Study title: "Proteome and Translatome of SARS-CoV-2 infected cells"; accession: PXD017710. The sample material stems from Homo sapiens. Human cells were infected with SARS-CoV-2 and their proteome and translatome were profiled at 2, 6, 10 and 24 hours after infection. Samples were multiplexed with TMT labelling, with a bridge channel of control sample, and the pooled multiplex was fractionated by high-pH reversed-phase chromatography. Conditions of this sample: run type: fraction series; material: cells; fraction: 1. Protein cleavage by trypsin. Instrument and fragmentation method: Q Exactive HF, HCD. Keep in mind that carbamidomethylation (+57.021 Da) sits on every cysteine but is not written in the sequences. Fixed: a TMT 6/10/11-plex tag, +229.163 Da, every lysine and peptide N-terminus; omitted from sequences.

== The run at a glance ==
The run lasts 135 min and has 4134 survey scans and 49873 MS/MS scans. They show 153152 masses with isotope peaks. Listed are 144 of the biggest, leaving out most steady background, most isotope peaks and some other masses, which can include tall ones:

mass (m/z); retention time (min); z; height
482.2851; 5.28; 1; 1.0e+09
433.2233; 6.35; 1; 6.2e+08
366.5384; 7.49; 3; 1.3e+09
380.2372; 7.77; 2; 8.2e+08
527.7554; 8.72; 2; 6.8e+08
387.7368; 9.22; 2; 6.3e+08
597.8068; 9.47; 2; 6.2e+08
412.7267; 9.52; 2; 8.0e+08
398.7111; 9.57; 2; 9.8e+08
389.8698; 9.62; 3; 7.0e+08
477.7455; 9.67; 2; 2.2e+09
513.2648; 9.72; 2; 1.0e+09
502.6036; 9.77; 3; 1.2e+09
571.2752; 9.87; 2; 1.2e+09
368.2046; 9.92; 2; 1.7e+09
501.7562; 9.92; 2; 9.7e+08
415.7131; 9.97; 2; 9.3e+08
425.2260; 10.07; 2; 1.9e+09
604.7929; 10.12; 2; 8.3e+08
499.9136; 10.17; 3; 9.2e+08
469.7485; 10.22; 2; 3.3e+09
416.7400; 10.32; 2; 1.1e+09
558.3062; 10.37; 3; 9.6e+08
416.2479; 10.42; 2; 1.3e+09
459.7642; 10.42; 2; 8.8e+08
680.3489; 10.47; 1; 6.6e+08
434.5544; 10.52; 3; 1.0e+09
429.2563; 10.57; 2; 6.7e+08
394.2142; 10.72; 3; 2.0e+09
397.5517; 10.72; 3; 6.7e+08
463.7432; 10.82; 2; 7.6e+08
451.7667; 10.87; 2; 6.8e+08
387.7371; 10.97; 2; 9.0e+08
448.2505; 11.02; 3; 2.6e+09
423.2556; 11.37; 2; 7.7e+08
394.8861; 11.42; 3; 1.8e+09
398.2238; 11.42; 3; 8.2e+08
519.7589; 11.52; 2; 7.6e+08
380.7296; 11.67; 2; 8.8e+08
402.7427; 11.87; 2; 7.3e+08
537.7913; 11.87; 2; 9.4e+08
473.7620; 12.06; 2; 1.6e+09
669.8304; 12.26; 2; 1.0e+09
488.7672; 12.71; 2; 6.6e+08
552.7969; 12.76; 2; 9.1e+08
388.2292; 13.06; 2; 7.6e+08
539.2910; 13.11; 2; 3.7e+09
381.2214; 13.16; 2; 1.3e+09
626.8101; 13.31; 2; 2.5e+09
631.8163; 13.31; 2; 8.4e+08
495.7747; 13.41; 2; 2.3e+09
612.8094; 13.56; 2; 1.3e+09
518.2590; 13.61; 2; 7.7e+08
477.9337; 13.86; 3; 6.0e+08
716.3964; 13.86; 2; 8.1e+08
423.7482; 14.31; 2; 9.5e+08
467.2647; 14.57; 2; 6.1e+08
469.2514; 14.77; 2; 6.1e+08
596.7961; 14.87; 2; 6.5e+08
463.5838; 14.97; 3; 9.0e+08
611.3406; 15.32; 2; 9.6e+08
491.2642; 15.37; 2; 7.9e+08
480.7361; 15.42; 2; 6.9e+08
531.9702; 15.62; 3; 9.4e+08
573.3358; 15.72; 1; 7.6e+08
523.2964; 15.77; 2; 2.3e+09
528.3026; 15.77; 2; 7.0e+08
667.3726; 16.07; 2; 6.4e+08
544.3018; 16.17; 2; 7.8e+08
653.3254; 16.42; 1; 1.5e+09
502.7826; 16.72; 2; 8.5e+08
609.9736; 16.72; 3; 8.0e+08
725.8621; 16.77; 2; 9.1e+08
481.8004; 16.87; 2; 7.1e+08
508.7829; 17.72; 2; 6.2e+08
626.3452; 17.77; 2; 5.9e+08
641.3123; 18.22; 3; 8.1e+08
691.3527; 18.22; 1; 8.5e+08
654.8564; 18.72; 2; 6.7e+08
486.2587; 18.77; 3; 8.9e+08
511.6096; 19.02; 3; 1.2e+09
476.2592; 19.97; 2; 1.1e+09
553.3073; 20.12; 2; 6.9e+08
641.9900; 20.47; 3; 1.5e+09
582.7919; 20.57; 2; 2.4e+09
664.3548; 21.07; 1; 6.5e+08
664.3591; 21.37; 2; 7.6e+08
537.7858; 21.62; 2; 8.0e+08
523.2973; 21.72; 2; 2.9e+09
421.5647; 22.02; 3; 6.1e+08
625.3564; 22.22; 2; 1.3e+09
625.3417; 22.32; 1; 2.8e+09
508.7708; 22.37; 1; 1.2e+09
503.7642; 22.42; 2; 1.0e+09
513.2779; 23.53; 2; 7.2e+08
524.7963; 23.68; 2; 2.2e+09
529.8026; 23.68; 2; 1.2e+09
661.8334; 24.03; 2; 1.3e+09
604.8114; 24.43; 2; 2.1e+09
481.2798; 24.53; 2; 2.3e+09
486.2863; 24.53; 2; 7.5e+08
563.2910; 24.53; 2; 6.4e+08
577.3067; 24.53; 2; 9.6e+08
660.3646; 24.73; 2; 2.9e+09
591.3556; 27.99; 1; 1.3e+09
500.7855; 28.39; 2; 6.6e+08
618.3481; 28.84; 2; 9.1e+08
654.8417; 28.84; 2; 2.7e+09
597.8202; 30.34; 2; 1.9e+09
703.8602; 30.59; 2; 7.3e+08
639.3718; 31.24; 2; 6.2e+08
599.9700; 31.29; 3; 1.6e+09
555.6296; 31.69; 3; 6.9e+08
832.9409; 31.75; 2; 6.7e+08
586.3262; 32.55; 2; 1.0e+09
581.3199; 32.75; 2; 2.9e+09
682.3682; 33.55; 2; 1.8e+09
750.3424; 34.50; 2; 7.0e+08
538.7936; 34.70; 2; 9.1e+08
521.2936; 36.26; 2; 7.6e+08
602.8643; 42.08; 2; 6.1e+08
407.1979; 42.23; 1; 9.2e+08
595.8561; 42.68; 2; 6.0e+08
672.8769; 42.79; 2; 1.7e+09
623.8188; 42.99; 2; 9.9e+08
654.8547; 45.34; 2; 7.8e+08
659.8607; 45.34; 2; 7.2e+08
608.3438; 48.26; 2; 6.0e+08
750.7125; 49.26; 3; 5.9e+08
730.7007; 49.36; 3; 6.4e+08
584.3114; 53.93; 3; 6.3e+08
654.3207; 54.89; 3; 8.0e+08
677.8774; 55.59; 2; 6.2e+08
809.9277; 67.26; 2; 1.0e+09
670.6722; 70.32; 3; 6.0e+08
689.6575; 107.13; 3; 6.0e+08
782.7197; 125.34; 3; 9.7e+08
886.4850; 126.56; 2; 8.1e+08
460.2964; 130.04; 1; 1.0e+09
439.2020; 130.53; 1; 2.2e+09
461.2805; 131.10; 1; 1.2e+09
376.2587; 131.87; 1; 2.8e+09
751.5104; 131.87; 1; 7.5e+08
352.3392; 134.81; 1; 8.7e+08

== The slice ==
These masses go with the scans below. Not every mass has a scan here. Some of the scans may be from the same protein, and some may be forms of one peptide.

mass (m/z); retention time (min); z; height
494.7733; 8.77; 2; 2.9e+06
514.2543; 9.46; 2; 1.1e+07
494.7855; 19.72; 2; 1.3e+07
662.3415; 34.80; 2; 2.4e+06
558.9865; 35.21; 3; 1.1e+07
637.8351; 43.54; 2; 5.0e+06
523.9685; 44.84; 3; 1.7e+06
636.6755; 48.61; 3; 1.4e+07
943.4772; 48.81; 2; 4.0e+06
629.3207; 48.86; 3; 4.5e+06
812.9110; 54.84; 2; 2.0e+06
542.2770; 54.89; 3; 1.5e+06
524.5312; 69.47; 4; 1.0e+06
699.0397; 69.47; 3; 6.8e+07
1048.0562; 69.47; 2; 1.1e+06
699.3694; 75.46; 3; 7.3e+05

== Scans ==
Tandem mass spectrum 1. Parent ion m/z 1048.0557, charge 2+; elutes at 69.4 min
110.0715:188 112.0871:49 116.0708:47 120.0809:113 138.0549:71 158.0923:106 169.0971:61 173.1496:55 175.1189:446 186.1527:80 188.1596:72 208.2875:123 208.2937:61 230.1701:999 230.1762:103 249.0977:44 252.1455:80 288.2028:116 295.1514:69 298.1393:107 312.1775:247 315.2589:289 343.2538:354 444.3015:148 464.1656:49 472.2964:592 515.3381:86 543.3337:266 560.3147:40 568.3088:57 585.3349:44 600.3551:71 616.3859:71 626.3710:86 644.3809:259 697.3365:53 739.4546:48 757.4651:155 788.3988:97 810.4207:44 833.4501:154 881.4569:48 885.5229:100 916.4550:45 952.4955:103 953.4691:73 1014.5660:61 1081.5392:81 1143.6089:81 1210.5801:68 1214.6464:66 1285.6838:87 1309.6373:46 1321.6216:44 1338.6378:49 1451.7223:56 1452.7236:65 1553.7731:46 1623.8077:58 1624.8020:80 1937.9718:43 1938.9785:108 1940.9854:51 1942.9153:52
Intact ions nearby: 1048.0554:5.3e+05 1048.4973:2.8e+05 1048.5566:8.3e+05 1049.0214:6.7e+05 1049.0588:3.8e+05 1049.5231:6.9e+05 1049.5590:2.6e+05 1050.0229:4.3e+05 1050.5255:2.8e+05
Candidate: LEATLQEEAAIQQEHR
Certainty: 0.99
Protein: Mitochondrial proton/calcium exchanger protein (LETM1, O95202)
Assigned peaks: {"230.1701": "intact tag", "472.2964": "b2", "175.1189": "y1", "343.2538": "b1", "315.2589": "a1", "543.3337": "b3", "644.3809": "b4", "312.1775": "y2", "110.0715": "Imm-H", "757.4651": "b5", "444.3015": "a2", "158.0923": "y1-NH3", "952.4955": "y8", "885.5229": "b6", "1285.6838": "b10", "626.3710": "b4-H2O", "515.3381": "a3", "1081.5392": "y9", "1143.6089": "b8", "1624.8020": "y14 iso1", "616.3859": "a4", "295.1514": "y2-NH3", "1210.5801": "y10", "1214.6464": "b9", "1452.7236": "y12 iso1", "1014.5660": "b7", "1623.8077": "y14", "1451.7223": "y12", "697.3365": "y5", "112.0871": "Imm-R-NH3", "1338.6378": "y11", "881.4569": "y7", "739.4546": "b5-H2O", "1321.6216": "y11-NH3", "810.4207": "y6"}
Likely interfering peptide: IEGSGDQIDTYELSGGAR (2+), giving y6 560.3147, b6 788.3988, b7 916.4550, y9 953.4691, y12 1309.6373

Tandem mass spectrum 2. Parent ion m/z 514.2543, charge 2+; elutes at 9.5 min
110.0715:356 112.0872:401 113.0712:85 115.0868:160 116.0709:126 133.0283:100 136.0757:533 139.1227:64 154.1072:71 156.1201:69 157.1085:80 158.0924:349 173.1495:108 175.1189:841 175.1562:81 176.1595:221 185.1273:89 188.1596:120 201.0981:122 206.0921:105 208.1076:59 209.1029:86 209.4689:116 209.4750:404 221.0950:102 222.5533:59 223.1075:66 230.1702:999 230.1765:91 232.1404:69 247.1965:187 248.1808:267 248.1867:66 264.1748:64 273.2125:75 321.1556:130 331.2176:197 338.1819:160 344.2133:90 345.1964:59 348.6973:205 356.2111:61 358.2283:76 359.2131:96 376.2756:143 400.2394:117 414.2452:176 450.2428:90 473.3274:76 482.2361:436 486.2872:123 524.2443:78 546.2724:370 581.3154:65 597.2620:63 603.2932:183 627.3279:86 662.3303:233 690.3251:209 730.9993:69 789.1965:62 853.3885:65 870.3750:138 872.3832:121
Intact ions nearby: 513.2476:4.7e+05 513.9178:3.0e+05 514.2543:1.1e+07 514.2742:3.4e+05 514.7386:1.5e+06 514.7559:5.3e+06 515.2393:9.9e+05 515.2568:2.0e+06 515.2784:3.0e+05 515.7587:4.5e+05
Candidate: NSDGSYR
Certainty: 0.99
Protein: Plasma membrane calcium-transporting ATPase 1 (ATP2B1, P20020)
Assigned peaks: {"230.1702": "intact tag", "175.1189": "y1", "136.0757": "Imm-Y", "482.2361": "y4", "112.0872": "Imm-R-NH3", "546.2724": "b3", "158.0924": "y1-NH3", "662.3303": "a5", "690.3251": "b5", "603.2932": "b4", "338.1819": "y2", "321.1556": "y2-NH3", "344.2133": "b1", "157.1085": "y1-H2O", "853.3885": "b6", "597.2620": "y5"}

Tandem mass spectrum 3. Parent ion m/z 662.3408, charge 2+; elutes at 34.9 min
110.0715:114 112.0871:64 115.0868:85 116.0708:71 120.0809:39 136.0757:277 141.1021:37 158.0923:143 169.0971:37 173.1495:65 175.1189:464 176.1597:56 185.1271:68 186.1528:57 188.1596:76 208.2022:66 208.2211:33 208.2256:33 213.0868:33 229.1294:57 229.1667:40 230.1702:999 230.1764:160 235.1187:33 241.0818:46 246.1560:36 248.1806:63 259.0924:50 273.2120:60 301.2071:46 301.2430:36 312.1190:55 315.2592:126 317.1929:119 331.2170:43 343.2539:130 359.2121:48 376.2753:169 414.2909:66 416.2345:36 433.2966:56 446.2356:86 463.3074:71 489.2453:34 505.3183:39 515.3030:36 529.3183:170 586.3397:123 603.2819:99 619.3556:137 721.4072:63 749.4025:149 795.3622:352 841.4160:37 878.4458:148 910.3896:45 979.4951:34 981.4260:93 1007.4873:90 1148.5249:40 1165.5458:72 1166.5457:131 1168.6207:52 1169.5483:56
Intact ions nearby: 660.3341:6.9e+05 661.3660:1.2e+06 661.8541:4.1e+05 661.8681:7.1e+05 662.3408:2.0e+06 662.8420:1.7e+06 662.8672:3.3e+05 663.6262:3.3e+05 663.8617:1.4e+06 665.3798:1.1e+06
Candidate: IADGYEQ[Deamidated]AAR
Certainty: 0.99
Protein: T-complex protein 1 subunit epsilon (CCT5, P48643)
Assigned peaks: {"230.1702": "intact tag", "175.1189": "y1", "795.3622": "y7", "136.0757": "Imm-Y", "529.3183": "b3", "749.4025": "b5", "878.4458": "b6", "158.0923": "y1-NH3", "343.2539": "b1", "315.2592": "a1", "586.3397": "b4", "317.1929": "y3", "981.4260": "y9", "1007.4873": "b7", "446.2356": "y4", "414.2909": "b2", "112.0871": "Imm-R-NH3", "721.4072": "a5", "229.1294": "y2-NH3", "259.0924": "internal EQ[Deamidated]", "241.0818": "internal EQ[Deamidated]-H2O", "910.3896": "y8", "246.1560": "y2", "979.4951": "a7"}

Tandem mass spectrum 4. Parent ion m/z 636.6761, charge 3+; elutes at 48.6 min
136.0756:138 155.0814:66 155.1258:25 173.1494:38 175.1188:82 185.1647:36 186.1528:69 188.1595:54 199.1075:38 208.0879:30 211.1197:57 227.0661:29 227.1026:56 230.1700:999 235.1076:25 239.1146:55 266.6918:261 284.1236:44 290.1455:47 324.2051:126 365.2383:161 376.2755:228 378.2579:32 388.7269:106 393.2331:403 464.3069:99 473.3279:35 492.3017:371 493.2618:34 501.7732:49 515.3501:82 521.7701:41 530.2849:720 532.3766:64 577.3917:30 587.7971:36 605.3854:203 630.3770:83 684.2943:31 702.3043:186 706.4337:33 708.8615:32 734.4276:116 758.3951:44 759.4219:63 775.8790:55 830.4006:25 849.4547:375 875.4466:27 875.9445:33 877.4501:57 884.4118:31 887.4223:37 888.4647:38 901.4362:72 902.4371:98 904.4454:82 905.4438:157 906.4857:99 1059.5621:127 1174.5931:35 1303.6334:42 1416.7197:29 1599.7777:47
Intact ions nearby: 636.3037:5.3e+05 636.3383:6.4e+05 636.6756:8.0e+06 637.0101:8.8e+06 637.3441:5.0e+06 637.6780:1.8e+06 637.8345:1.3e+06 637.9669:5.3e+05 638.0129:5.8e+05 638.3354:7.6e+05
Candidate: YVLEDGPEEDRK
Certainty: 0.99
Protein: Tubulin-specific chaperone E (TBCE, Q15813)
Assigned peaks: {"230.1700": "intact tag", "530.2849": "y7++", "393.2331": "b1", "849.4547": "b5", "492.3017": "b2", "266.6918": "y2++", "376.2755": "y1", "605.3854": "b3", "365.2383": "a1", "136.0756": "Imm-Y", "1059.5621": "y7", "324.2051": "y3++", "734.4276": "b4", "388.7269": "y4++", "464.3069": "a2", "630.3770": "y3-NH3", "515.3501": "y2-NH3", "155.0814": "internal GP", "532.3766": "y2", "759.4219": "y4-NH3", "227.1026": "internal PE", "501.7732": "y6++", "758.3951": "y11++", "284.1236": "internal GPE", "1303.6334": "y9", "521.7701": "y7-NH3++", "199.1075": "internal PE-CO", "888.4647": "b6-H2O", "587.7971": "y8++", "1174.5931": "y8", "493.2618": "y6-NH3++", "706.4337": "a4", "708.8615": "y10++", "577.3917": "a3", "1416.7197": "y10"}

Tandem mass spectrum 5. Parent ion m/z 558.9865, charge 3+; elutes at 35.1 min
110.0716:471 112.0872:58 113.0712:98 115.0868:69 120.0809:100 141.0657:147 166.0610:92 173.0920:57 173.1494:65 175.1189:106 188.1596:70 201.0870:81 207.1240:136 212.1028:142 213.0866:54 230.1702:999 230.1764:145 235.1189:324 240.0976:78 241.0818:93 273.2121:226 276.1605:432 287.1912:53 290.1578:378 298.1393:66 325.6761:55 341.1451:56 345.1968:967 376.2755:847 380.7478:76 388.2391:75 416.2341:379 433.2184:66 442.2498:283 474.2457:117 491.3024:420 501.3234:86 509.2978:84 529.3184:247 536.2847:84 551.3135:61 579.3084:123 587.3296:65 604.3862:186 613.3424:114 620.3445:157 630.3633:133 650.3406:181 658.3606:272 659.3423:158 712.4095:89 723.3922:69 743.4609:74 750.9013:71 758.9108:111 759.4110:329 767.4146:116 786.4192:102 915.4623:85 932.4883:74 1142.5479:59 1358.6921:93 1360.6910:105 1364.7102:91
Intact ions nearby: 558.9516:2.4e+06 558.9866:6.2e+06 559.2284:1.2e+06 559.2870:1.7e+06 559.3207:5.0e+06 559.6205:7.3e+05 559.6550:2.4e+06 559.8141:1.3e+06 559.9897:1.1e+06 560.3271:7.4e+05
Candidate: GEIEQERIDK
Certainty: 0.95
Not ruled out: GEIEQERLDK (0.05)
I/L variants: identical fragment masses.
Protein: Plasma membrane calcium-transporting ATPase 1 (ATP2B1, P20020) (or a close relative)
Assigned peaks, assuming the first: {"230.1702": "intact tag", "376.2755": "y1", "491.3024": "y2", "416.2341": "b2", "658.3606": "b4", "529.3184": "b3", "604.3862": "y3", "650.3406": "b9++", "630.3633": "y8++", "786.4192": "b5", "501.3234": "a3", "915.4623": "b6", "509.2978": "y6++", "536.2847": "b7++", "380.7478": "y4++", "388.2391": "a2", "743.4609": "y4-NH3", "112.0872": "Imm-R-NH3", "287.1912": "b1"}

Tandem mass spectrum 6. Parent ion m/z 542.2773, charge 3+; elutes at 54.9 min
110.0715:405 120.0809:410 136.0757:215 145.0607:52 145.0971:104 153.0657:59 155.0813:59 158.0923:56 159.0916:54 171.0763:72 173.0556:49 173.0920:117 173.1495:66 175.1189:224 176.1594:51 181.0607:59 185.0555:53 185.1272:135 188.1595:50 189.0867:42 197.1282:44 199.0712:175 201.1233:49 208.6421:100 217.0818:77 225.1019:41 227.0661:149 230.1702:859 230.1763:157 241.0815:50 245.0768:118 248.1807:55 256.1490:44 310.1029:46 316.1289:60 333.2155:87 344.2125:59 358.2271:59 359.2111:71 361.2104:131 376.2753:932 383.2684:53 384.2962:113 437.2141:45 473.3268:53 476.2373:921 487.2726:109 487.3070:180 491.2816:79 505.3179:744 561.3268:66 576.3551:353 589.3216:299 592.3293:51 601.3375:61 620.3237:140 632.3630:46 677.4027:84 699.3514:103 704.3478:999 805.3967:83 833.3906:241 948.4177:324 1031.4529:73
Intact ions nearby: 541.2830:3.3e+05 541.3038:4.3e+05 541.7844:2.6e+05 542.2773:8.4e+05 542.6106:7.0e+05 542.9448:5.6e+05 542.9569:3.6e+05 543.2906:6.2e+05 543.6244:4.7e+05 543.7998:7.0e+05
Candidate: MDLDEDTAEK
Certainty: 0.99
Protein: 3-keto-steroid reductase/17-beta-hydroxysteroid dehydrogenase 7 (HSD17B7, P56937)
Assigned peaks: {"704.3478": "b4", "376.2753": "y1", "476.2373": "b2", "230.1702": "intact tag", "505.3179": "y2", "576.3551": "y3", "948.4177": "b6", "589.3216": "b3", "833.3906": "b5", "487.3070": "y2-H2O", "199.0712": "internal DT-H2O", "227.0661": "internal DE-H2O", "361.2104": "b1", "245.0768": "internal DE", "173.0920": "internal TA", "145.0971": "internal TA-CO", "333.2155": "a1", "677.4027": "y4", "805.3967": "a5", "217.0818": "internal DT", "1031.4529": "b7-H2O", "561.3268": "a3", "155.0813": "internal TA-H2O", "189.0867": "internal DT-CO"}

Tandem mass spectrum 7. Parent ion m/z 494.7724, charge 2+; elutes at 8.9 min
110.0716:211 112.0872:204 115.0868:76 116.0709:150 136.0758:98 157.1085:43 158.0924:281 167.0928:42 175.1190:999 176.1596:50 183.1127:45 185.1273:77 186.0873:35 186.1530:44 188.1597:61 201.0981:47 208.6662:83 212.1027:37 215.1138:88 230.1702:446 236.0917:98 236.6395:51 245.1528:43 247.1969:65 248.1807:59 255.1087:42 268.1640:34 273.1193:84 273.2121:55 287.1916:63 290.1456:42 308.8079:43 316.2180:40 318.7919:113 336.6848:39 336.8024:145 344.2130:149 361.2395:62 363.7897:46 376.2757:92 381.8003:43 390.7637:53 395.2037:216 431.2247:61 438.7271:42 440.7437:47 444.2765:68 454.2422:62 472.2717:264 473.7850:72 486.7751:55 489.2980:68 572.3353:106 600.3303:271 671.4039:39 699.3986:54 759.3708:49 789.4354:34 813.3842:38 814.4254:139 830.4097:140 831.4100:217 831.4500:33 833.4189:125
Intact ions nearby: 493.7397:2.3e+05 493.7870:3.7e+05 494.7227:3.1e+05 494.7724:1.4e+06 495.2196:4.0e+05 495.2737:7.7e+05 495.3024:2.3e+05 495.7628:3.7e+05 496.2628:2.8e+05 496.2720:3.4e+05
Candidate: GGQQVDR
Certainty: 0.99
Protein: Protein phosphatase Slingshot homolog 3 (SSH3, Q8TE77)
Assigned peaks: {"175.1190": "y1", "230.1702": "intact tag", "158.0924": "y1-NH3", "600.3303": "b4", "472.2717": "b3", "112.0872": "Imm-R-NH3", "344.2130": "b2", "814.4254": "b6", "572.3353": "a4", "273.1193": "y2-NH3", "444.2765": "a3", "287.1916": "b1", "699.3986": "b5", "157.1085": "y1-H2O", "290.1456": "y2", "316.2180": "a2", "671.4039": "a5"}

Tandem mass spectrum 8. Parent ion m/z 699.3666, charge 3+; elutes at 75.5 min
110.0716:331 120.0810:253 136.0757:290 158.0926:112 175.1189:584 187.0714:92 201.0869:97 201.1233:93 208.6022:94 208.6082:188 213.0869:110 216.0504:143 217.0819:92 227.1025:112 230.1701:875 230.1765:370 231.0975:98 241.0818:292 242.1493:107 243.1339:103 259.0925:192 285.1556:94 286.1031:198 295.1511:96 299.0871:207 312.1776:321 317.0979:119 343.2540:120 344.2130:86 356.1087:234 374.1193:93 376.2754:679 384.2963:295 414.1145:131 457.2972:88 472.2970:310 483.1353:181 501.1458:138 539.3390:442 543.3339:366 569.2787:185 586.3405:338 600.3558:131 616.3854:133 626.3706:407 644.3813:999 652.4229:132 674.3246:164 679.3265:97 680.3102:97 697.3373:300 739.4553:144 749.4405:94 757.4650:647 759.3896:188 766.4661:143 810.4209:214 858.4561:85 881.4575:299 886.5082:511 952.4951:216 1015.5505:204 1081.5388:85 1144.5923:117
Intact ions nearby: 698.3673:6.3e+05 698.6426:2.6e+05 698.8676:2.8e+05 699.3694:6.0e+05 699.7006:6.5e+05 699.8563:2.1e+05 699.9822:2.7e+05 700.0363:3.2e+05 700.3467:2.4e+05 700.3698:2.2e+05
Compared with scan 1, the neutral mass is about 0.98 Da heavier. The peaks in common include that scan's b5, y1, y2, y5, y6, y7, y8 and y9. Moved by the same mass: scan 1's b6 to 886.5082, b7 to 1015.5505, b8 to 1144.5923.
Candidate: LEATLQ[Deamidated]EEAAIQQEHR
Certainty: 0.99
Protein: Mitochondrial proton/calcium exchanger protein (LETM1, O95202)
Assigned peaks: {"644.3813": "b4", "230.1701": "intact tag", "757.4650": "b5", "175.1189": "y1", "886.5082": "b6", "626.3706": "b4-H2O", "543.3339": "b3", "110.0716": "Imm-H", "312.1776": "y2", "472.2970": "b2", "697.3373": "y5", "881.4575": "y7", "241.0818": "internal Q[Deamidated]E-H2O", "952.4951": "y8", "810.4209": "y6", "1015.5505": "b7", "259.0925": "internal Q[Deamidated]E", "569.2787": "y4", "739.4553": "b5-H2O", "616.3854": "a4", "343.2540": "b1", "1144.5923": "b8", "158.0926": "y1-NH3", "242.1493": "internal IQ", "243.1339": "internal LQ[Deamidated]", "231.0975": "internal Q[Deamidated]E-CO", "680.3102": "y5-NH3", "679.3265": "y5-H2O", "201.0869": "internal EA", "295.1511": "y2-NH3", "1081.5388": "y9"}

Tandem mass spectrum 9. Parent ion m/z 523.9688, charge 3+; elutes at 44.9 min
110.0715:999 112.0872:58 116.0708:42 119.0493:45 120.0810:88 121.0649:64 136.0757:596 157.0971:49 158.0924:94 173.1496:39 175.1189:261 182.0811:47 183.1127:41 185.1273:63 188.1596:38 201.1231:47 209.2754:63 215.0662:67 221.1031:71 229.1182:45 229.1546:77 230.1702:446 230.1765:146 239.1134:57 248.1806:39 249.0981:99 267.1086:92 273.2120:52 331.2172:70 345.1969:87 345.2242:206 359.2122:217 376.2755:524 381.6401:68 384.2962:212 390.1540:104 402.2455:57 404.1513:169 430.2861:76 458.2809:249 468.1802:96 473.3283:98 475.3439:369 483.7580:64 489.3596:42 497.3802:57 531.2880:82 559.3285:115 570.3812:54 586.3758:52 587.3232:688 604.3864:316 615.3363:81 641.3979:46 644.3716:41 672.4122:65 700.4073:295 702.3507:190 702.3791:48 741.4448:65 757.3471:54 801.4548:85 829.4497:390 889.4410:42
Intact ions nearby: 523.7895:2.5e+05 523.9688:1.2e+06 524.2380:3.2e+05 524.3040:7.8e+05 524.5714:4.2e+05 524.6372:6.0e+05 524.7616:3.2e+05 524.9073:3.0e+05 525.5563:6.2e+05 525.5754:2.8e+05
Candidate: EVELEHEVK
Certainty: 0.99
Protein: Rab11 family-interacting protein 4 (RAB11FIP4, Q86YS3)
Assigned peaks: {"110.0715": "Imm-H", "587.3232": "b3", "376.2755": "y1", "230.1702": "intact tag", "829.4497": "b5", "475.3439": "y2", "604.3864": "y3", "700.4073": "b4", "458.2809": "b2", "359.2122": "b1", "559.3285": "a3", "249.0981": "internal EH-H2O", "267.1086": "internal EH", "801.4548": "a5", "430.2861": "a2", "331.2172": "a1", "672.4122": "a4", "741.4448": "y4", "483.7580": "b6++", "239.1134": "internal EH-CO", "586.3758": "y3-H2O", "201.1231": "internal VE-CO", "229.1182": "internal VE"}

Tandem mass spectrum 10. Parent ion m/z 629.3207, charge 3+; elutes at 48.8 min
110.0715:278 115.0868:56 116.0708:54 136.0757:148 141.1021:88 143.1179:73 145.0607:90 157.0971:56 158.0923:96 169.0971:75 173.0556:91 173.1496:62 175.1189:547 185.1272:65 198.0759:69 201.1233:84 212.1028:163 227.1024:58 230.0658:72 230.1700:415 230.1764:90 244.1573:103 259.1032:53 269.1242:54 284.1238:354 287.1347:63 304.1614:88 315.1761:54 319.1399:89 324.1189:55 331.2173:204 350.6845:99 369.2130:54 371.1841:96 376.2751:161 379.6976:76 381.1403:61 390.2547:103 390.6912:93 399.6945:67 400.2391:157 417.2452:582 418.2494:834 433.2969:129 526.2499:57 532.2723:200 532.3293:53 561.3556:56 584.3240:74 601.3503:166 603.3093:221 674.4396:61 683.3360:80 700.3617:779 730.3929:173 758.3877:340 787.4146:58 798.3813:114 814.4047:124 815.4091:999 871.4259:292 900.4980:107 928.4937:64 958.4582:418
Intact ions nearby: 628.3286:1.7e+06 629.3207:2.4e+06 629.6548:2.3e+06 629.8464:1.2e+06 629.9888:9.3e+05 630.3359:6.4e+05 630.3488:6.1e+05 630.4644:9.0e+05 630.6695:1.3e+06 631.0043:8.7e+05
Candidate: TSPNEGLSGNPADLER
Certainty: 0.99
Protein: Plasma membrane calcium-transporting ATPase 1 (ATP2B1, P20020)
Assigned peaks: {"815.4091": "b6", "418.2494": "b2", "700.3617": "y6", "417.2452": "y3", "175.1189": "y1", "958.4582": "y9", "230.1700": "intact tag", "284.1238": "internal PAD", "758.3877": "b5", "871.4259": "y8", "603.3093": "y5", "331.2173": "b1", "532.2723": "y4", "730.3929": "a5", "212.1028": "internal PN", "400.2391": "b2-H2O", "814.4047": "y7", "798.3813": "b6-NH3", "900.4980": "a7", "390.2547": "a2", "350.6845": "y6++", "158.0923": "y1-NH3", "145.0607": "internal SG", "304.1614": "y2", "141.1021": "internal PA-CO", "201.1233": "internal LS", "683.3360": "y6-NH3", "169.0971": "internal PA", "928.4937": "b7", "287.1347": "y2-NH3", "787.4146": "a6", "526.2499": "internal PADLE", "269.1242": "internal GNP", "259.1032": "internal SGN"}

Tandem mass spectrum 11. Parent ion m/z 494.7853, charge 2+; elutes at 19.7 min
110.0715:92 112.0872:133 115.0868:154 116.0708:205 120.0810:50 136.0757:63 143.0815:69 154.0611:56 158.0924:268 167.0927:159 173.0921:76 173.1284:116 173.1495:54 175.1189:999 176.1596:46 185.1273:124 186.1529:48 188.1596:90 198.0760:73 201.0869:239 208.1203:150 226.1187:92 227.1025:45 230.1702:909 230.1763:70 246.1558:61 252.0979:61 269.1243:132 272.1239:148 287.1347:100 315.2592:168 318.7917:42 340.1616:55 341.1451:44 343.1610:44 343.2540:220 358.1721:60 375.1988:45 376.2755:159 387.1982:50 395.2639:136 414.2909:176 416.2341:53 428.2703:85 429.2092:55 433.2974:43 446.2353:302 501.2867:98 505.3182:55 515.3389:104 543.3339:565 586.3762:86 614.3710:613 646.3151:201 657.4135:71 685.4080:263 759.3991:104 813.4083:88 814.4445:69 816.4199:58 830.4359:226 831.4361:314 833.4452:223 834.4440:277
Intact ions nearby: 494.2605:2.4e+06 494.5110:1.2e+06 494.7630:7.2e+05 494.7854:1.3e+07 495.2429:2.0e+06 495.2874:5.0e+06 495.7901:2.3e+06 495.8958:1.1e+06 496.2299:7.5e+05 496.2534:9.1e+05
Candidate: LAEAAER
Certainty: 0.98
Protein: Coiled-coil domain-containing protein 194 (CCDC194, A0A1B0GVG4) (or a close relative)
Assigned peaks: {"175.1189": "y1", "230.1702": "intact tag", "614.3710": "b4", "543.3339": "b3", "446.2353": "y4", "158.0924": "y1-NH3", "685.4080": "b5", "201.0869": "internal AE", "343.2540": "b1", "646.3151": "y6", "414.2909": "b2", "315.2592": "a1", "115.0868": "internal AA-CO", "272.1239": "internal AEA", "112.0872": "Imm-R-NH3", "515.3389": "a3", "287.1347": "y2-NH3", "586.3762": "a4", "173.0921": "internal AE-CO", "657.4135": "a5", "814.4445": "b6", "143.0815": "internal AA", "358.1721": "y3-NH3", "429.2092": "y4-NH3", "375.1988": "y3", "343.1610": "internal AEAA"}

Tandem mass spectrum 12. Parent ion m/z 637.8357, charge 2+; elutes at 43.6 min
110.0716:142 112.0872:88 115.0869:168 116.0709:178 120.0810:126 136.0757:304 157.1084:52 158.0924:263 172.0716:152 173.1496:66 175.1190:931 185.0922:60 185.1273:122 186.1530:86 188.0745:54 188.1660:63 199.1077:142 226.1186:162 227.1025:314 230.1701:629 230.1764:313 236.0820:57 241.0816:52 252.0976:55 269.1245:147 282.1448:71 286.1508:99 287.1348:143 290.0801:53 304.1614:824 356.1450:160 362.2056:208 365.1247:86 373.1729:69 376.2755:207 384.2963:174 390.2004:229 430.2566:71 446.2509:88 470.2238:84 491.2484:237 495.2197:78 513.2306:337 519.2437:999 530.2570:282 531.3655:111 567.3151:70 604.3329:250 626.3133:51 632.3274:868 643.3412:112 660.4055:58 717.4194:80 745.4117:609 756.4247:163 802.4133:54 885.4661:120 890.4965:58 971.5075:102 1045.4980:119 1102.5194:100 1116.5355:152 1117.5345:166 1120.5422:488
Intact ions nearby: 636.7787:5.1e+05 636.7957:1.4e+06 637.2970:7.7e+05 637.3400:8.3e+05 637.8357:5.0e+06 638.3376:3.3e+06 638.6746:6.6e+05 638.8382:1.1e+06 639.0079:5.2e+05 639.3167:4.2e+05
Candidate: CEILPEER
Certainty: 0.99
Protein: Tubulin-specific chaperone E (TBCE, Q15813)
Assigned peaks: {"519.2437": "b2", "175.1190": "y1", "632.3274": "b3", "304.1614": "y2", "230.1701": "intact tag", "745.4117": "b4", "513.2306": "y4-NH3", "227.1025": "internal PE", "530.2570": "y4", "158.0924": "y1-NH3", "604.3329": "a3", "491.2484": "a2", "390.2004": "b1", "362.2056": "a1", "756.4247": "y6", "356.1450": "internal PEE", "287.1348": "y2-NH3", "199.1077": "internal PE-CO", "885.4661": "y7", "643.3412": "y5", "971.5075": "b6", "286.1508": "y2-H2O", "112.0872": "Imm-R-NH3", "717.4194": "a4", "157.1084": "y1-H2O", "626.3133": "y5-NH3"}

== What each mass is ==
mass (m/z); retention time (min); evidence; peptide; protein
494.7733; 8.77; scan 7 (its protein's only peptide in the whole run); GGQQVDR; SSH3 (rests on one peptide)
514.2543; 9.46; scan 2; NSDGSYR; ATP2B1
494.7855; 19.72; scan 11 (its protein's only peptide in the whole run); LAEAAER; CCDC194 (or a close relative) (rests on one peptide)
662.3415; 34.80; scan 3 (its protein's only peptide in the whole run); IADGYEQ[Deamidated]AAR; CCT5 (rests on one peptide)
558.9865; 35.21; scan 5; GEIEQERIDK; ATP2B1 (or a close relative)
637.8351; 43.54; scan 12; CEILPEER; TBCE
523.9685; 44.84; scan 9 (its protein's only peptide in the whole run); EVELEHEVK; RAB11FIP4 (rests on one peptide)
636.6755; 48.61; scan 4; YVLEDGPEEDRK; TBCE
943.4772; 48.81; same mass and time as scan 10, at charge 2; TSPNEGLSGNPADLER; ATP2B1
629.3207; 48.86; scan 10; TSPNEGLSGNPADLER; ATP2B1
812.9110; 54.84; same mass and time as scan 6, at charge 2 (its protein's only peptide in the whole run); MDLDEDTAEK; HSD17B7 (rests on one peptide)
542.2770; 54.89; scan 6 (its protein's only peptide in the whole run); MDLDEDTAEK; HSD17B7 (rests on one peptide)
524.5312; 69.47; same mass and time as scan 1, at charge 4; LEATLQEEAAIQQEHR; LETM1
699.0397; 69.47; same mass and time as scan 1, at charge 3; LEATLQEEAAIQQEHR; LETM1
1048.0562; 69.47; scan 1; LEATLQEEAAIQQEHR; LETM1
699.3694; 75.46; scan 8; LEATLQ[Deamidated]EEAAIQQEHR; LETM1

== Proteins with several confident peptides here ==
- Scans 2, 5 and 10: 3 peptides of Plasma membrane calcium-transporting ATPase 1 (ATP2B1, P20020). These scans cover residues 65-80, 591-597 and 748-757 of its 1220 residues. 1 of the peptides could also come from a close relative.
- Scans 4 and 12: 2 peptides of Tubulin-specific chaperone E (TBCE, Q15813). These scans cover residues 89-100 and 371-378 of its 527 residues.